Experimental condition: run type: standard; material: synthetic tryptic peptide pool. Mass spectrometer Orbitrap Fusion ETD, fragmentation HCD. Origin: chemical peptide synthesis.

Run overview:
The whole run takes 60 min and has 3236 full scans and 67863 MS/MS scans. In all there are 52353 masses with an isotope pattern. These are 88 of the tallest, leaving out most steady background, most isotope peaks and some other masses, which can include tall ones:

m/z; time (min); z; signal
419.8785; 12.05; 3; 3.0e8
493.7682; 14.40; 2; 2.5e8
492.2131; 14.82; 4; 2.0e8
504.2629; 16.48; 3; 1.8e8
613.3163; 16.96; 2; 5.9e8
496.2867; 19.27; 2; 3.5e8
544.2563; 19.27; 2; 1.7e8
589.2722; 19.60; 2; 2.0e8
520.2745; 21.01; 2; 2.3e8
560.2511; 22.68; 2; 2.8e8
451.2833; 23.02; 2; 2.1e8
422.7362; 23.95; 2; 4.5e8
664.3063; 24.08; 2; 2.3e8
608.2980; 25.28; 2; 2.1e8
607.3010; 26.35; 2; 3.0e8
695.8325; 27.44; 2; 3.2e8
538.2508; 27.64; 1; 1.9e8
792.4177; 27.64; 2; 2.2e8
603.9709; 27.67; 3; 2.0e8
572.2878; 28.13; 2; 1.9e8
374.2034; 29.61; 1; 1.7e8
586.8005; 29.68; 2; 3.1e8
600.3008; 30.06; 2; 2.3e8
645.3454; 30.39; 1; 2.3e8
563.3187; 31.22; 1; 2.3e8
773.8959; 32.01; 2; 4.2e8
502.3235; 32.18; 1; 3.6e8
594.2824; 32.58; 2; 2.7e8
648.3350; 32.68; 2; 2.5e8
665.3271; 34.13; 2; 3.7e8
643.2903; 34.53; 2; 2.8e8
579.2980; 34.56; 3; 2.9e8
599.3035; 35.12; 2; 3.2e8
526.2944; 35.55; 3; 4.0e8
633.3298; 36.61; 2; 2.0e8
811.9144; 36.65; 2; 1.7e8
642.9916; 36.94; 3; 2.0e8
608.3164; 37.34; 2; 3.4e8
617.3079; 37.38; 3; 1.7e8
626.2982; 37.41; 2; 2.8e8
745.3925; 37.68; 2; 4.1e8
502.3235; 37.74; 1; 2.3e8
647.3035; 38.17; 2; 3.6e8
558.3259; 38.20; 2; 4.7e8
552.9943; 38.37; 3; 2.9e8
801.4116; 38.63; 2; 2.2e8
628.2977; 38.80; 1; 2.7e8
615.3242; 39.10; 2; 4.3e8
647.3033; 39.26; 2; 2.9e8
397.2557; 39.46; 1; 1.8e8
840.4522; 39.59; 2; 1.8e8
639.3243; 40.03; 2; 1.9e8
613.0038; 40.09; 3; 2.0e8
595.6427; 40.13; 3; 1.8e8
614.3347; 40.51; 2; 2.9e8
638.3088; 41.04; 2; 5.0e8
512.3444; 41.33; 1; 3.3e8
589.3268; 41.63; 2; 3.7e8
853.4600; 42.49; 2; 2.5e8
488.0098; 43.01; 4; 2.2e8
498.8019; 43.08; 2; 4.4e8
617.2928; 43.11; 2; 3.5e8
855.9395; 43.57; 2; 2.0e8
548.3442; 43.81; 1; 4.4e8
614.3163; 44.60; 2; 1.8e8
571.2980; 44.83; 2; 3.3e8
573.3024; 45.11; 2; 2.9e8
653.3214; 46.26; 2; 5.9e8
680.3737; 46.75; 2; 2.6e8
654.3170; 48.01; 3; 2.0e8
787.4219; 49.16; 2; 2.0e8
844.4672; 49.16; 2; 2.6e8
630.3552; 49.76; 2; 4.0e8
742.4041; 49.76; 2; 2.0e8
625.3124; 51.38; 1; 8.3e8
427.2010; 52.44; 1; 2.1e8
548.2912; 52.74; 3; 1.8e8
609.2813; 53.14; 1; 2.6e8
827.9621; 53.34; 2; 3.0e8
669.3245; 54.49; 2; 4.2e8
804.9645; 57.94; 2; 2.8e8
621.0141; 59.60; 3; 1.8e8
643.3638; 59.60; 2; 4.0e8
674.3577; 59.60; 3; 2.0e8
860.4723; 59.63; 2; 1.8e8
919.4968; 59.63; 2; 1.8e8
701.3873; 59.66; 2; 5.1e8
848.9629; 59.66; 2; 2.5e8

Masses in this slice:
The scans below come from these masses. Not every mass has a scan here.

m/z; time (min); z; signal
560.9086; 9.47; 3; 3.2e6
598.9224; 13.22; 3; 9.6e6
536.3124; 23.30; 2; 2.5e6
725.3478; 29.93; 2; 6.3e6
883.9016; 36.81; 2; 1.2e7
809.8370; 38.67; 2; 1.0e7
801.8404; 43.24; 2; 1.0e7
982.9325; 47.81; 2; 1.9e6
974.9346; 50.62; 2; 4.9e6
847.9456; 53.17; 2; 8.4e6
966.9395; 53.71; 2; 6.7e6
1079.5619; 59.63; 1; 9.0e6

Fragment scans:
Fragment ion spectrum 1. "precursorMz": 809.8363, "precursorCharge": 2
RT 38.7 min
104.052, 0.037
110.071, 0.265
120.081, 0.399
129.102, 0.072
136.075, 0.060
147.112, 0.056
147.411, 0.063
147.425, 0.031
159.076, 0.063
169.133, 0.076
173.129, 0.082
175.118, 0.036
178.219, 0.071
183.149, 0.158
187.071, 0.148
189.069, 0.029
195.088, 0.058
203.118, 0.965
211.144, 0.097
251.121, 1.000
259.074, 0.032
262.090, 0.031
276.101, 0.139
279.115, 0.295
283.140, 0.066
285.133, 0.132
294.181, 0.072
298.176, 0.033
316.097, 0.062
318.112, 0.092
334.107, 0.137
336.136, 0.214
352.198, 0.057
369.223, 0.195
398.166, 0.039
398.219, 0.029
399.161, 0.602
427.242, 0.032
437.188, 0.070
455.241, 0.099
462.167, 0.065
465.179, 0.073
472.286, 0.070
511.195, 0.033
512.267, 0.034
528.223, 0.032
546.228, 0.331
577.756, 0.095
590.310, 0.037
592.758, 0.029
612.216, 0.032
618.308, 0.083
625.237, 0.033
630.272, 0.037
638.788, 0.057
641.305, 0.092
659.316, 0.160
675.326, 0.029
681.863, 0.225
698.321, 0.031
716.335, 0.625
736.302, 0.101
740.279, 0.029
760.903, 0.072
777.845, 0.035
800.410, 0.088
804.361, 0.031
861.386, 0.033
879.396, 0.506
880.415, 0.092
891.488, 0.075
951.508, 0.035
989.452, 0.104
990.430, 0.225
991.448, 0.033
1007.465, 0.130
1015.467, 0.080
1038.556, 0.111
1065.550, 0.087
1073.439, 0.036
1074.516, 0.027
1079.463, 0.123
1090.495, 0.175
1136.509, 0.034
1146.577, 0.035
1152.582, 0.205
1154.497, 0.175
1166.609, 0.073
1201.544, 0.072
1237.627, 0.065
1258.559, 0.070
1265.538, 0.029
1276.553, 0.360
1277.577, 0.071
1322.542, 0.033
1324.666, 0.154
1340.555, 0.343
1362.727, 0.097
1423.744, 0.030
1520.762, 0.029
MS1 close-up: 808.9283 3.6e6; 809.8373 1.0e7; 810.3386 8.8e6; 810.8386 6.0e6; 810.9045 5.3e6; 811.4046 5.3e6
Call: FMGEM(+15.99)QYGLFHGEG [99%]
What each peak is: 104.052 is Imm-M | 110.071 is Imm-H | 120.081 is Imm-F | 136.075 is Imm-Y | 187.071 is y2-H2O | 189.069 is internal-MG | 195.088 is internal-HG | 251.121 is a2 | 276.101 is internal-M(+15.99)Q | 279.115 is b2 | 285.133 is internal-FH | 316.097 is internal-GEM(+15.99)-H2O | 318.112 is internal-MGE | 334.107 is internal-GEM(+15.99) | 336.136 is b3 | 398.219 is internal-LFH | 399.161 is y4 | 437.188 is a4 | 455.241 is internal-GLFH | 462.167 is internal-GEM(+15.99)Q | 465.179 is b4 | 528.223 is y5-H2O | 546.228 is y5 | 577.756 is y10++ | 612.216 is b5 | 641.305 is y6-H2O | 659.316 is y6 | 698.321 is y7-H2O | 716.335 is y7 | 736.302 is y13++ | 740.279 is b6 | 777.845 is parent-CH4SO++ | 861.386 is y8-H2O | 879.396 is y8 | 880.415 is y8 M+1 | 989.452 is y9-H2O | 990.430 is y9-NH3 | 991.448 is y9-NH3 M+1 | 1007.465 is y9 | 1073.439 is b9 | 1090.495 is y10-CH4SO | 1154.497 is y10 | 1265.538 is y11-H2O | 1276.553 is y12-CH4SO | 1277.577 is y12-CH4SO M+1 | 1322.542 is y12-H2O | 1340.555 is y12

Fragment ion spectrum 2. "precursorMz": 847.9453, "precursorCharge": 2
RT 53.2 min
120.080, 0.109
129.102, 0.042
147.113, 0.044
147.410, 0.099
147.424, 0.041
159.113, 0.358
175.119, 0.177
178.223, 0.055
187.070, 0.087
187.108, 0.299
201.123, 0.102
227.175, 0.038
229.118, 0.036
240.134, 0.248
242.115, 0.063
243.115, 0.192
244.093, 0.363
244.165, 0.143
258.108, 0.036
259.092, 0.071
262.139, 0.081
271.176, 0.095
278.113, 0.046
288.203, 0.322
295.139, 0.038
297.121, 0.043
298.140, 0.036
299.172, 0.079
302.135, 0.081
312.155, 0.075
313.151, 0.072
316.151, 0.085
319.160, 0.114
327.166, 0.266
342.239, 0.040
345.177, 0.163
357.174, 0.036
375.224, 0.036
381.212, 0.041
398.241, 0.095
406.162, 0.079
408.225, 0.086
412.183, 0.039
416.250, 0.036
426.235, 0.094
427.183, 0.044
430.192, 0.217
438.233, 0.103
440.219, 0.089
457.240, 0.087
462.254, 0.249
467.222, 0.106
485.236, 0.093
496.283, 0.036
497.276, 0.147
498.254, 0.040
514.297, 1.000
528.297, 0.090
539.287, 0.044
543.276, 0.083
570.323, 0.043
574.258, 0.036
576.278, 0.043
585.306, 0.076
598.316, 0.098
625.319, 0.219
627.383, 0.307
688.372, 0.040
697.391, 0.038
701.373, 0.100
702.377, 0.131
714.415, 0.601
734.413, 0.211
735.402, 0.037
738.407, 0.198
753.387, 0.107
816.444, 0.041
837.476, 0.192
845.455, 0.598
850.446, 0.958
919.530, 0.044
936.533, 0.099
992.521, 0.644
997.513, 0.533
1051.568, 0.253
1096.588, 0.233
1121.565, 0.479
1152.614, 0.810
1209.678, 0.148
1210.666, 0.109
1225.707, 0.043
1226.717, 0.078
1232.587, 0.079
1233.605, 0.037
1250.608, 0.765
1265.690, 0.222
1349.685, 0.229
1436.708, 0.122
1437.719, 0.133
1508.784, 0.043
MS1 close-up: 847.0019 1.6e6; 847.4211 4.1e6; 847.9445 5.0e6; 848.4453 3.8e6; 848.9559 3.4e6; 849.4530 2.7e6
Call: SVDQITDVVLYSLDK [99%]
What each peak is: 129.102 is y1-H2O | 147.113 is y1 | 159.113 is a2 | 187.108 is b2 | 262.139 is y2 | 298.140 is internal-TDV-H2O | 302.135 is b3 | 316.151 is internal-TDV | 357.174 is internal-DQI | 375.224 is y3 | 412.183 is b4-H2O | 430.192 is b4 | 462.254 is y4 | 543.276 is b5 | 625.319 is y5 | 688.372 is y12-H2O++ | 738.407 is y6 | 837.476 is y7 | 936.533 is y8 | 1051.568 is y9 | 1152.614 is y10 | 1265.690 is y11 | 1508.784 is y13

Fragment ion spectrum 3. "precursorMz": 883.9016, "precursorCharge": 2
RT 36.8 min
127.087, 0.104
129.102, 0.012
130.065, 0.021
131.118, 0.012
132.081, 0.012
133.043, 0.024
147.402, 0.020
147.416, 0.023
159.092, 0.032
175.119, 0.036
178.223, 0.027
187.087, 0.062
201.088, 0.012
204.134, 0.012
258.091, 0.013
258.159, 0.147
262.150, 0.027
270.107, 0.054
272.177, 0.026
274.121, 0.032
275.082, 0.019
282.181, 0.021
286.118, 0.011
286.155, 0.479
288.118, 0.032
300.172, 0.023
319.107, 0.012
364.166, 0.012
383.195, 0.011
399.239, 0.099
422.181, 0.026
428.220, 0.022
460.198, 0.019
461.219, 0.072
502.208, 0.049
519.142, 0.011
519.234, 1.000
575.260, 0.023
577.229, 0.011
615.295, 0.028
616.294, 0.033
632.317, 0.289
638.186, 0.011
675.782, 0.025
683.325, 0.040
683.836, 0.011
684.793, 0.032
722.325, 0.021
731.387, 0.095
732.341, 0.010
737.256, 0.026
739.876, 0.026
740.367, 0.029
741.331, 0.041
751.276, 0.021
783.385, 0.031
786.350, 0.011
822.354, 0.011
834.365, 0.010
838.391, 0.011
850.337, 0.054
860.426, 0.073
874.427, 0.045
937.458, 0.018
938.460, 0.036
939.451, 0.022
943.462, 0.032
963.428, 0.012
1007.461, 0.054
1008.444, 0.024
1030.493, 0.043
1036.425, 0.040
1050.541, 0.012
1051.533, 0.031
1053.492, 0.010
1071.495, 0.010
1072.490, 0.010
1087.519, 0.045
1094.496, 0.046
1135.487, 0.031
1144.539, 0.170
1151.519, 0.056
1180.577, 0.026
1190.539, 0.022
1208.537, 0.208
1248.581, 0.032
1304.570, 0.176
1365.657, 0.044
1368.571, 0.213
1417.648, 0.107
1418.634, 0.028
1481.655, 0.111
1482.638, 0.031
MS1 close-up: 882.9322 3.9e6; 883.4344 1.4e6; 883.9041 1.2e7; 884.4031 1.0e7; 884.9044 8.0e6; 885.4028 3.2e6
Call: VWLC(+57.02)GGSM(+15.99)EVLPC(+57.02)SR [99%]
What each peak is: 133.043 is Imm-C(cam) | 159.092 is Imm-W | 175.119 is y1 | 258.091 is internal-PC(+57.02) | 258.159 is a2 | 262.150 is y2 | 272.177 is internal-WL-CO | 274.121 is internal-LC(+57.02) | 275.082 is internal-C(+57.02)GG | 286.155 is b2 | 300.172 is internal-WL | 399.239 is b3 | 422.181 is y3 | 460.198 is internal-WLC(+57.02) | 502.208 is y4-NH3 | 519.234 is y4 | 615.295 is y5-NH3 | 616.294 is b5 | 632.317 is y5 | 675.782 is y12-H2O++ | 684.793 is y12++ | 731.387 is y6 | 741.331 is y13++ | 834.365 is y14++ | 860.426 is y7 | 943.462 is y8-CH4SO | 1007.461 is y8 | 1030.493 is y9-CH4SO | 1036.425 is b9 | 1071.495 is b10-CH4SO | 1072.490 is b10-CH4SO M+1 | 1087.519 is y10-CH4SO | 1094.496 is y9 | 1135.487 is b10 | 1144.539 is y11-CH4SO | 1151.519 is y10 | 1190.539 is y11-H2O | 1208.537 is y11 | 1248.581 is b11 | 1304.570 is y12-CH4SO | 1368.571 is y12 | 1417.648 is y13-CH4SO | 1418.634 is y13-CH4SO M+1 | 1481.655 is y13 | 1482.638 is y13 M+1
Apparently also in the isolation window: EASIGQELSKFNPC(+57.02)GK [z=2] - 201.088 is b2 | 204.134 is y2 | 288.118 is b3 | 364.166 is y3 | 461.219 is y4 | 575.260 is y5 | 722.325 is y6 | 937.458 is y8 | 1050.541 is y9

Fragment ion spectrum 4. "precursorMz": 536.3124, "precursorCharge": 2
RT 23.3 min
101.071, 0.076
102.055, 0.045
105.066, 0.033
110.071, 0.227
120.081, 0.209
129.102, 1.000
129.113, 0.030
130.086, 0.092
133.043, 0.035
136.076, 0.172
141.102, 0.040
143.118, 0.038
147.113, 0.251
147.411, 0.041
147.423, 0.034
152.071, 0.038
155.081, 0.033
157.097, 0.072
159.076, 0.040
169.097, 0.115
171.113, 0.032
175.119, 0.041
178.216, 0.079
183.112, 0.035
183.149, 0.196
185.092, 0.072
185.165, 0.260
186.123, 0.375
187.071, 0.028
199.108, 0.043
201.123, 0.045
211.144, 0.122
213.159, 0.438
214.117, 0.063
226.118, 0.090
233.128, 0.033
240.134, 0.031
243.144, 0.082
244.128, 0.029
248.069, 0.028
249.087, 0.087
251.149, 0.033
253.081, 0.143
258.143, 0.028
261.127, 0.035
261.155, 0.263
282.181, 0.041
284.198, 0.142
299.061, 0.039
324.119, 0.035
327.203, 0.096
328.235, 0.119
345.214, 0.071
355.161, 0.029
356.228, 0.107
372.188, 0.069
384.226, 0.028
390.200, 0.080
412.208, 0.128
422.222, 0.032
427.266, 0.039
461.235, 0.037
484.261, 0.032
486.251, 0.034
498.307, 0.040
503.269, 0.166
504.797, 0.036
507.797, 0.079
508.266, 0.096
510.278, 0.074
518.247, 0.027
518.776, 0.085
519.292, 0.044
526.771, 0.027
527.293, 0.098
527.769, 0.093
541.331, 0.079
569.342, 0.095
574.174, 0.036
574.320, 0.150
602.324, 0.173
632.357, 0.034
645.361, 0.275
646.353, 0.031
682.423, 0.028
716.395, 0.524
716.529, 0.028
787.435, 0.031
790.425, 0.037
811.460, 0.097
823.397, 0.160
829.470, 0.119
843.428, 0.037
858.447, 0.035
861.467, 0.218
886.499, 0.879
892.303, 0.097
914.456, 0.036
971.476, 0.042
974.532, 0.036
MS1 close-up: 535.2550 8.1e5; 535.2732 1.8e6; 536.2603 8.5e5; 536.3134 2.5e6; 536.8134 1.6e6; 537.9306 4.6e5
Call: GKGLAAALENK [99%]
What each peak is: 102.055 is Imm-E | 129.102 is y1-H2O | 130.086 is y1-NH3 | 147.113 is y1 | 169.097 is b2-NH3 | 186.123 is b2 | 214.117 is internal-AAA | 226.118 is b3-NH3 | 243.144 is b3 | 244.128 is y2-NH3 | 261.155 is y2 | 327.203 is internal-LAAA | 328.235 is a4 | 356.228 is b4 | 372.188 is y3-H2O | 390.200 is y3 | 427.266 is b5 | 486.251 is y4-NH3 | 498.307 is b6 | 507.797 is y10++ | 527.293 is parent-H2O++ | 569.342 is b7 | 574.320 is y5 | 645.361 is y6 | 646.353 is y6 M+1 | 682.423 is b8 | 716.395 is y7 | 811.460 is b9 | 829.470 is y8 | 886.499 is y9

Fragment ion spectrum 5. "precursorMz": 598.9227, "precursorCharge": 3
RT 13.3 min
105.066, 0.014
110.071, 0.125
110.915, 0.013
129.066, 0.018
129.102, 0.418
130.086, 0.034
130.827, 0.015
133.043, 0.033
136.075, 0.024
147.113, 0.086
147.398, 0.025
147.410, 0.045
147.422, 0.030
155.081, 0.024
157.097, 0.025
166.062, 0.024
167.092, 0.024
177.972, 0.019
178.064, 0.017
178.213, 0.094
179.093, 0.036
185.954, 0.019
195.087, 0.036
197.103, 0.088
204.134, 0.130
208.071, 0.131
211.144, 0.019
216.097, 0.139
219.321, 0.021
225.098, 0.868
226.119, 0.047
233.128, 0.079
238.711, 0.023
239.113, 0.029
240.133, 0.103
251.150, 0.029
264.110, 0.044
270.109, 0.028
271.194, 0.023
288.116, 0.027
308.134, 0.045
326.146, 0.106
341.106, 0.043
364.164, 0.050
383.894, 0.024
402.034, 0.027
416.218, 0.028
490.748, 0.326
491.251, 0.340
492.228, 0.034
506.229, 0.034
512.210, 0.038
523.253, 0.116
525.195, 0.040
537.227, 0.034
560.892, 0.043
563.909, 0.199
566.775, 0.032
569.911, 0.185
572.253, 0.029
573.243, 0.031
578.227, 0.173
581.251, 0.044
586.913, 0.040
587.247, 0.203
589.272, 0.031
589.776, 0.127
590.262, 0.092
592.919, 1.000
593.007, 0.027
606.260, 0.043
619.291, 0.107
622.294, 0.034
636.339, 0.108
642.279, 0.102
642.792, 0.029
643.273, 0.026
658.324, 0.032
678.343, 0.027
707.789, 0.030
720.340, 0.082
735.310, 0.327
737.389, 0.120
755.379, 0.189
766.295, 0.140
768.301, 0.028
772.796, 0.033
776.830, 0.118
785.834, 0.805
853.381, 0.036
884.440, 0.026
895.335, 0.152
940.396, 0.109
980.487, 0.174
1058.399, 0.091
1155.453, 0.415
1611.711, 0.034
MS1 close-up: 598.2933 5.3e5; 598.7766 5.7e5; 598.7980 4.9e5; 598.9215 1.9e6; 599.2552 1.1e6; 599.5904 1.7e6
Call: SHTGEKPYEC(+57.02)NQC(+57.02)GK [99%]
What each peak is: 110.071 is Imm-H | 129.102 is y1-H2O | 130.086 is y1-NH3 | 133.043 is Imm-C(cam) | 136.075 is Imm-Y | 147.113 is y1 | 197.103 is a2 | 204.134 is y2 | 225.098 is b2 | 239.113 is internal-HT | 270.109 is internal-TGE-H2O | 288.116 is internal-TGE | 308.134 is b3-H2O | 326.146 is b3 | 364.164 is y3 | 416.218 is internal-TGEK | 492.228 is y4 | 506.229 is b9-H2O++ | 512.210 is b5 | 569.911 is y14+++ | 578.227 is y9++ | 592.919 is parent-H2O+++ | 606.260 is y5 | 622.294 is b6-H2O | 642.279 is y10++ | 707.789 is b12-NH3++ | 735.310 is y12++ | 766.295 is y6 | 776.830 is y13-H2O++ | 785.834 is y13++ | 895.335 is y7 | 1058.399 is y8 | 1155.453 is y9

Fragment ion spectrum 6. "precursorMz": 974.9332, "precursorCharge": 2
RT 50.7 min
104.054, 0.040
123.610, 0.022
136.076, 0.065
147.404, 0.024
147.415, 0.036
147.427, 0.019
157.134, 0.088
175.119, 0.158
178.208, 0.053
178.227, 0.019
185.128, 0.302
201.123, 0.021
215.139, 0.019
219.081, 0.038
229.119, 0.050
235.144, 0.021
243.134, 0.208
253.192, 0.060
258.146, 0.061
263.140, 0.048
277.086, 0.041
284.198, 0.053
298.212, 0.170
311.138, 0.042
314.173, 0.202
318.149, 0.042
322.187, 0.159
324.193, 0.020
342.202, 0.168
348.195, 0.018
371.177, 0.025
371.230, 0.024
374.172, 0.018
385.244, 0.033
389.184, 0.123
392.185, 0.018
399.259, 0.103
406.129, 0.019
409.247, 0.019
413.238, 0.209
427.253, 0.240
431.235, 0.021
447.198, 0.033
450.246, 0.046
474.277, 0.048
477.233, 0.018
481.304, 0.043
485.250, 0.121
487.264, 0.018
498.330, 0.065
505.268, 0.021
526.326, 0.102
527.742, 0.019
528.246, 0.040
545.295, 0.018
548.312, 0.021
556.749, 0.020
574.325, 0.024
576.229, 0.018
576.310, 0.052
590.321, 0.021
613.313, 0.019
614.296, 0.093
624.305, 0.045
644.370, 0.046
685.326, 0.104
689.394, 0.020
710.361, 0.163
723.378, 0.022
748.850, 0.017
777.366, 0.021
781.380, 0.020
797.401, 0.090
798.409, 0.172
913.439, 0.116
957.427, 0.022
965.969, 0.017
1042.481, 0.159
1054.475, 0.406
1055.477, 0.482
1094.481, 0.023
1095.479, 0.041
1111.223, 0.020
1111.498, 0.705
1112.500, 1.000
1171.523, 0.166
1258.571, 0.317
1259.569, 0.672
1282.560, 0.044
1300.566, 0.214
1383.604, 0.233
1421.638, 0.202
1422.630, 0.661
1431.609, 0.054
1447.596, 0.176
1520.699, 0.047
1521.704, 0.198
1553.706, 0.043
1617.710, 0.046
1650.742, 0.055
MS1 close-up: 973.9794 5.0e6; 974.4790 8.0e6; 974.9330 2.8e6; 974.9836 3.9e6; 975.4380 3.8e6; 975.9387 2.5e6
Call: MSLGIM(+15.99)EEEDLAEYFR [99%]
What each peak is: 104.054 is Imm-M | 136.076 is Imm-Y | 175.119 is y1 | 219.081 is b2 | 322.187 is y2 | 371.177 is b4-H2O | 389.184 is b4 | 485.250 is y3 | 614.296 is y4 | 685.326 is y5 | 781.380 is y6-NH3 | 798.409 is y6 | 913.439 is y7 | 1042.481 is y8 | 1171.523 is y9 | 1282.560 is y10-H2O | 1300.566 is y10 | 1383.604 is y11-CH4SO | 1447.596 is y11 | 1553.706 is y13-CH4SO | 1617.710 is y13
Apparently also in the isolation window: LALEVYFGPC(+57.02)SPYQFR [z=2] - 185.128 is b2 | 298.212 is b3 | 427.253 is b4 | 450.246 is y3 | 526.326 is b5 | 613.313 is y4 | 689.394 is b6 | 710.361 is y5 | 797.401 is y6 | 957.427 is y7 | 1054.475 is y8 | 1111.498 is y9 | 1258.571 is y10 | 1421.638 is y11 | 1520.699 is y12

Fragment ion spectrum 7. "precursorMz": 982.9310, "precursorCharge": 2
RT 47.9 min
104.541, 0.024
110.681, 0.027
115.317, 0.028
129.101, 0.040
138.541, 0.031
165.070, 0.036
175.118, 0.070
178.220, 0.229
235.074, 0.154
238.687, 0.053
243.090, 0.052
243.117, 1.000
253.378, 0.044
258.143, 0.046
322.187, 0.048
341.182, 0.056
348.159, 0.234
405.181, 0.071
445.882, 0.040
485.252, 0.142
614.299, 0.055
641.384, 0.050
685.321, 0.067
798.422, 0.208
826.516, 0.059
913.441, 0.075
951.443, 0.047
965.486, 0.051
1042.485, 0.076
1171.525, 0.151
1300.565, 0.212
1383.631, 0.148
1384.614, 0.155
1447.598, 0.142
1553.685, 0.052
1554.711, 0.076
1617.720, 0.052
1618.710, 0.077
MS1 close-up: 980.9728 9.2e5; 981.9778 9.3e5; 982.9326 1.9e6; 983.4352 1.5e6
Relative to scan 6, this peptide measures about 16.00 Da heavier. The peaks in common include scan 6's y5, y6, y7, y8, y9, y10, y11 and y13. Shifted by that mass: that scan's b2 to 235.074, b4 to 405.181.
Call: M(+15.99)SLGIM(+15.99)EEEDLAEYFR [99%]
What each peak is: 175.118 is y1 | 235.074 is b2 | 258.143 is internal-SLG | 322.187 is y2 | 341.182 is b4-CH4SO | 348.159 is b3 | 405.181 is b4 | 485.252 is y3 | 614.299 is y4 | 685.321 is y5 | 798.422 is y6 | 913.441 is y7 | 1042.485 is y8 | 1171.525 is y9 | 1300.565 is y10 | 1447.598 is y11 | 1617.720 is y13 | 1618.710 is y13 M+1

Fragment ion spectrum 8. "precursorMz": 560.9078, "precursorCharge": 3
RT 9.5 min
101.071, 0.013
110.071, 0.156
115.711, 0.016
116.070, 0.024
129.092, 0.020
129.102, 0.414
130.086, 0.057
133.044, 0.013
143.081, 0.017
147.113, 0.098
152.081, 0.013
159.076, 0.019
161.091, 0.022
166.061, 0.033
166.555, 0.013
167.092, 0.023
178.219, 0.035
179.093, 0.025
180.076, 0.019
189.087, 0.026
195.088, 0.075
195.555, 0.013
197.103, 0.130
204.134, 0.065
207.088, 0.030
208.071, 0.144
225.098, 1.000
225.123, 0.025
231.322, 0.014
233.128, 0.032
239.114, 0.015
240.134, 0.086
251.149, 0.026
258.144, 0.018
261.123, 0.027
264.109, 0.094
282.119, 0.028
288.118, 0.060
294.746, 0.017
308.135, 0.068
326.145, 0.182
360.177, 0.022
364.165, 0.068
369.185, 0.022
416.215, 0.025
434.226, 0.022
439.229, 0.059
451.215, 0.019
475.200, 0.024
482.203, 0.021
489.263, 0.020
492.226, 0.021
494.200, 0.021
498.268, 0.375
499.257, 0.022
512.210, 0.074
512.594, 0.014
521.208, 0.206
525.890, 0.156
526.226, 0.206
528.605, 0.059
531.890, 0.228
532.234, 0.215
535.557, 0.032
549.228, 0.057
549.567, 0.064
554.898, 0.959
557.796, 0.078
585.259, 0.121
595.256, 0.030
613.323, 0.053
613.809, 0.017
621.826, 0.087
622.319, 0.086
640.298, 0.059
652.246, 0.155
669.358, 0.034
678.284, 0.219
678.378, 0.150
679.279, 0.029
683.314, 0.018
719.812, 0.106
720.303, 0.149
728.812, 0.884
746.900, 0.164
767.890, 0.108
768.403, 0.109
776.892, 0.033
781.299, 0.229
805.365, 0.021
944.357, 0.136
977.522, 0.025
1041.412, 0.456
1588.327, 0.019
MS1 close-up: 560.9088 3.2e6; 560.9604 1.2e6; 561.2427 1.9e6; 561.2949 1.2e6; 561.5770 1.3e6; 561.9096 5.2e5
Against scan 5, the neutral mass is about 114.04 Da lighter. The peaks in common include that scan's b2, b3, b5, y1 and y2. Shifted by that mass, divided by the ion's charge: scan 5's y6 to 652.246, y7 to 781.299, y8 to 944.357, y9 to 1041.412, y9++ to 521.208.
Call: SHTGEKPYECNQCGK [95%]
What each peak is: 101.071 is Imm-Q | 110.071 is Imm-H | 129.102 is y1-H2O | 130.086 is y1-NH3 | 147.113 is y1 | 159.076 is internal-TG | 197.103 is a2 | 204.134 is y2 | 207.088 is b2-H2O | 225.098 is b2 | 233.128 is internal-PY-CO | 239.114 is internal-HT | 240.134 is internal-EK-H2O | 258.144 is internal-EK | 261.123 is internal-PY | 288.118 is internal-TGE | 308.135 is b3-H2O | 326.145 is b3 | 360.177 is b7-H2O++ | 369.185 is b7++ | 416.215 is internal-TGEK | 494.200 is b5-H2O | 512.210 is b5 | 521.208 is y9++ | 531.890 is y14+++ | 554.898 is parent-H2O+++ | 585.259 is y10++ | 640.298 is b6 | 652.246 is y6 | 678.284 is y12++ | 679.279 is b12-NH3++ | 719.812 is y13-H2O++ | 720.303 is y13-H2O++ M+1 | 728.812 is y13++ | 781.299 is y7 | 944.357 is y8 | 1041.412 is y9

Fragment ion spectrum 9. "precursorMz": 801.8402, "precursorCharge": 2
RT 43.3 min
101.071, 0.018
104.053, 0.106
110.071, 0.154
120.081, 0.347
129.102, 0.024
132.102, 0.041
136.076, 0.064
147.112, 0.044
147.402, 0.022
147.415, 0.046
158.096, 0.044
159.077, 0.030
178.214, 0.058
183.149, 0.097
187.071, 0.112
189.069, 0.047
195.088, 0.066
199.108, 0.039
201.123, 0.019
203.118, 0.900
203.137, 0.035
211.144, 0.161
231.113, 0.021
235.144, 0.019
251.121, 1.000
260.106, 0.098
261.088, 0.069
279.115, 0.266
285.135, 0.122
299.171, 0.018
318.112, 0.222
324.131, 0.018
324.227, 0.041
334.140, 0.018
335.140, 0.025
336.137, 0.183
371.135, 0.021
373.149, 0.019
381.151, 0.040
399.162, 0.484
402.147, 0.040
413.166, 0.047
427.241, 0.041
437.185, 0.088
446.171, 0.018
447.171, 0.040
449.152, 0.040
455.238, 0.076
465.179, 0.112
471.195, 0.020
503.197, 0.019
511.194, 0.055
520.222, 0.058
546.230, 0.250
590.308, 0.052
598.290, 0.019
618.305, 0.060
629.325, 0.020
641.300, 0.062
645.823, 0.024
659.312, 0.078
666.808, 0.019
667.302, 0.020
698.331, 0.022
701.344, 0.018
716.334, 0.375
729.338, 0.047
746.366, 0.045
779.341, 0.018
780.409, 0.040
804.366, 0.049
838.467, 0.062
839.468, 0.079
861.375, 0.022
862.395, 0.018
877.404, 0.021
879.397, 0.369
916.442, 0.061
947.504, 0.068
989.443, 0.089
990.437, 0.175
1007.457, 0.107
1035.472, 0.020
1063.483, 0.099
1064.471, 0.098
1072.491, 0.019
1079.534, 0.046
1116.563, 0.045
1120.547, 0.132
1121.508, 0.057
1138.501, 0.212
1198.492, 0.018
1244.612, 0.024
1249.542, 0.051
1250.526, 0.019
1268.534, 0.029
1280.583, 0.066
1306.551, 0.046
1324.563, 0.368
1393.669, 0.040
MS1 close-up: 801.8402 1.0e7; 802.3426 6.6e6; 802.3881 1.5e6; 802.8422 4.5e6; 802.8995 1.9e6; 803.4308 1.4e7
Compared with scan 1, the neutral mass is about 15.99 Da lighter. The peaks in common include scan 1's b3, b4, y4, y5, y6, y7, y8 and y9. Shifted by that mass: scan 1's y10 to 1138.501, y12 to 1324.563.
Call: FMGEMQYGLFHGEG [99%]
What each peak is: 101.071 is Imm-Q | 104.053 is Imm-M | 110.071 is Imm-H | 120.081 is Imm-F | 136.076 is Imm-Y | 187.071 is y2-H2O | 189.069 is internal-MG | 195.088 is internal-HG | 251.121 is a2 | 260.106 is internal-MQ | 261.088 is internal-EM | 279.115 is b2 | 285.135 is internal-FH | 318.112 is internal-MGE | 324.131 is internal-HGE | 336.137 is b3 | 381.151 is y4-H2O | 399.162 is y4 | 437.185 is a4 | 446.171 is internal-GEMQ | 447.171 is b4-H2O | 449.152 is internal-MGEM | 455.238 is internal-GLFH | 465.179 is b4 | 471.195 is internal-FHGE | 546.230 is y5 | 641.300 is y6-H2O | 659.312 is y6 | 698.331 is y7-H2O | 716.334 is y7 | 879.397 is y8 | 989.443 is y9-H2O | 990.437 is y9-NH3 | 1007.457 is y9 | 1138.501 is y10 | 1306.551 is y12-H2O | 1324.563 is y12

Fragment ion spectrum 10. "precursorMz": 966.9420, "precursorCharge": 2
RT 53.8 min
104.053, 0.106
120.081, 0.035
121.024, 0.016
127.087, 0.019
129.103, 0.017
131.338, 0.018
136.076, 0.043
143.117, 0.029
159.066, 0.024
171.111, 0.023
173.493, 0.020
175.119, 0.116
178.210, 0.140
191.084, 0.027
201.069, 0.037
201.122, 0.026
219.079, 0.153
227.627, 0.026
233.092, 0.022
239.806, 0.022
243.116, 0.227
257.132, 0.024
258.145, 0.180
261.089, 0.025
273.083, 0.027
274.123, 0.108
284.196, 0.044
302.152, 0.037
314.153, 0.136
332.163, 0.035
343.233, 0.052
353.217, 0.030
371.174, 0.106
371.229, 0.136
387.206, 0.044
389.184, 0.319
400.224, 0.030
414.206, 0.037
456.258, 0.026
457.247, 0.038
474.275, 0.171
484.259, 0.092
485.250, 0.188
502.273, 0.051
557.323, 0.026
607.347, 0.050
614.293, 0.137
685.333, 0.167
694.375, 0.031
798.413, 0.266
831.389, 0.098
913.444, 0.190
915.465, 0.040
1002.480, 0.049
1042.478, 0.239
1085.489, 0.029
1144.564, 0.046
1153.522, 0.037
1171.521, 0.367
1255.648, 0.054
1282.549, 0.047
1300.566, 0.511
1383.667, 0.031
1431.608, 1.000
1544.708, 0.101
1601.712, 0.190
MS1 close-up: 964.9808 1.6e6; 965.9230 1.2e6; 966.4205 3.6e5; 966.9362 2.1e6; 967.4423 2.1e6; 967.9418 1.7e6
Relative to scan 6, the neutral mass is about 15.98 Da lighter. Recurring here: that scan's y3, y4, y5, y6, y7, y8, y9 and y10. Shifted by that mass: that scan's y11 to 1431.608, y13 to 1601.712.
Call: MSLGIMEEEDLAEYFR [99%]
What each peak is: 104.053 is Imm-M | 120.081 is Imm-F | 136.076 is Imm-Y | 143.117 is internal-LG-CO | 171.111 is internal-LG | 175.119 is y1 | 191.084 is a2 | 201.069 is b2-H2O | 201.122 is internal-SL | 219.079 is b2 | 233.092 is internal-ME-CO | 258.145 is internal-SLG | 261.089 is internal-ME | 284.196 is internal-LGI | 302.152 is internal-GIM | 314.153 is b3-H2O | 332.163 is b3 | 371.174 is b4-H2O | 371.229 is internal-SLGI | 389.184 is b4 | 474.275 is a5 | 484.259 is b5-H2O | 485.250 is y3 | 502.273 is b5 | 614.293 is y4 | 685.333 is y5 | 798.413 is y6 | 913.444 is y7 | 1042.478 is y8 | 1153.522 is y9-H2O | 1171.521 is y9 | 1282.549 is y10-H2O | 1300.566 is y10 | 1431.608 is y11 | 1544.708 is y12 | 1601.712 is y13

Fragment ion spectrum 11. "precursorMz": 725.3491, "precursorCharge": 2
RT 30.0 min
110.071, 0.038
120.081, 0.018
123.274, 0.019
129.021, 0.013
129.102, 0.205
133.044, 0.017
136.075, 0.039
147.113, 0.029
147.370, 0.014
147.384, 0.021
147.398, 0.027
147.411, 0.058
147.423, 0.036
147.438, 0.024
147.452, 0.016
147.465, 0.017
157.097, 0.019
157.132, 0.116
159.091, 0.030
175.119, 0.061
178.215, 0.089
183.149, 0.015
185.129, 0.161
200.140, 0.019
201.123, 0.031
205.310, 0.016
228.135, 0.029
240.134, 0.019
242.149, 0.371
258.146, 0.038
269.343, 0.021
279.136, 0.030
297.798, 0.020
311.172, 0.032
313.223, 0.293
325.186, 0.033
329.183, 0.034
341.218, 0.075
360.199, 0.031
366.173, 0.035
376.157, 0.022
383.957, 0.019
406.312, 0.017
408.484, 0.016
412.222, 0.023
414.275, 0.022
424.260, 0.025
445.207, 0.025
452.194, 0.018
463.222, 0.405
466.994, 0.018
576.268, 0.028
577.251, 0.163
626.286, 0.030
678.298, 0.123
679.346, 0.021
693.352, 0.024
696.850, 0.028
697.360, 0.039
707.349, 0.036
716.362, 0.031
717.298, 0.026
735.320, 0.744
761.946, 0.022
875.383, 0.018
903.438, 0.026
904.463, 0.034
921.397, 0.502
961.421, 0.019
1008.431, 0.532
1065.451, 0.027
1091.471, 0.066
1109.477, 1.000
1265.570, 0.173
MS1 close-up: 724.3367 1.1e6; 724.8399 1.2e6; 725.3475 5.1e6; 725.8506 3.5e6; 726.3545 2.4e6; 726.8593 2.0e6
Call: LAGVTSWGTGC(+57.02)GQR [99%]
What each peak is: 129.102 is internal-GV-CO | 133.044 is Imm-C(cam) | 157.097 is internal-GV | 157.132 is a2 | 159.091 is Imm-W | 175.119 is y1 | 185.129 is b2 | 201.123 is internal-VT | 228.135 is internal-AGV | 240.134 is internal-GVT-H2O | 242.149 is b3 | 258.146 is internal-GVT | 313.223 is a4 | 329.183 is internal-AGVT | 341.218 is b4 | 360.199 is y3 | 452.194 is y8-H2O++ | 577.251 is y5 | 678.298 is y6 | 697.360 is b7-H2O | 735.320 is y7 | 921.397 is y8 | 1008.431 is y9 | 1091.471 is y10-H2O | 1109.477 is y10 | 1265.570 is y12

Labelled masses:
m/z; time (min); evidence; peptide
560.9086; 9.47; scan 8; SHTGEKPYECNQCGK
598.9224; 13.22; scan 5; SHTGEKPYEC(+57.02)NQC(+57.02)GK
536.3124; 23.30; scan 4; GKGLAAALENK
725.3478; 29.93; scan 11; LAGVTSWGTGC(+57.02)GQR
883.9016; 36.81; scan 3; VWLC(+57.02)GGSM(+15.99)EVLPC(+57.02)SR
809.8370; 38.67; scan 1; FMGEM(+15.99)QYGLFHGEG
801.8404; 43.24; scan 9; FMGEMQYGLFHGEG
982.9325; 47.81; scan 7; M(+15.99)SLGIM(+15.99)EEEDLAEYFR
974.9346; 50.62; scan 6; MSLGIM(+15.99)EEEDLAEYFR
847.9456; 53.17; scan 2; SVDQITDVVLYSLDK
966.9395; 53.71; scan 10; MSLGIMEEEDLAEYFR
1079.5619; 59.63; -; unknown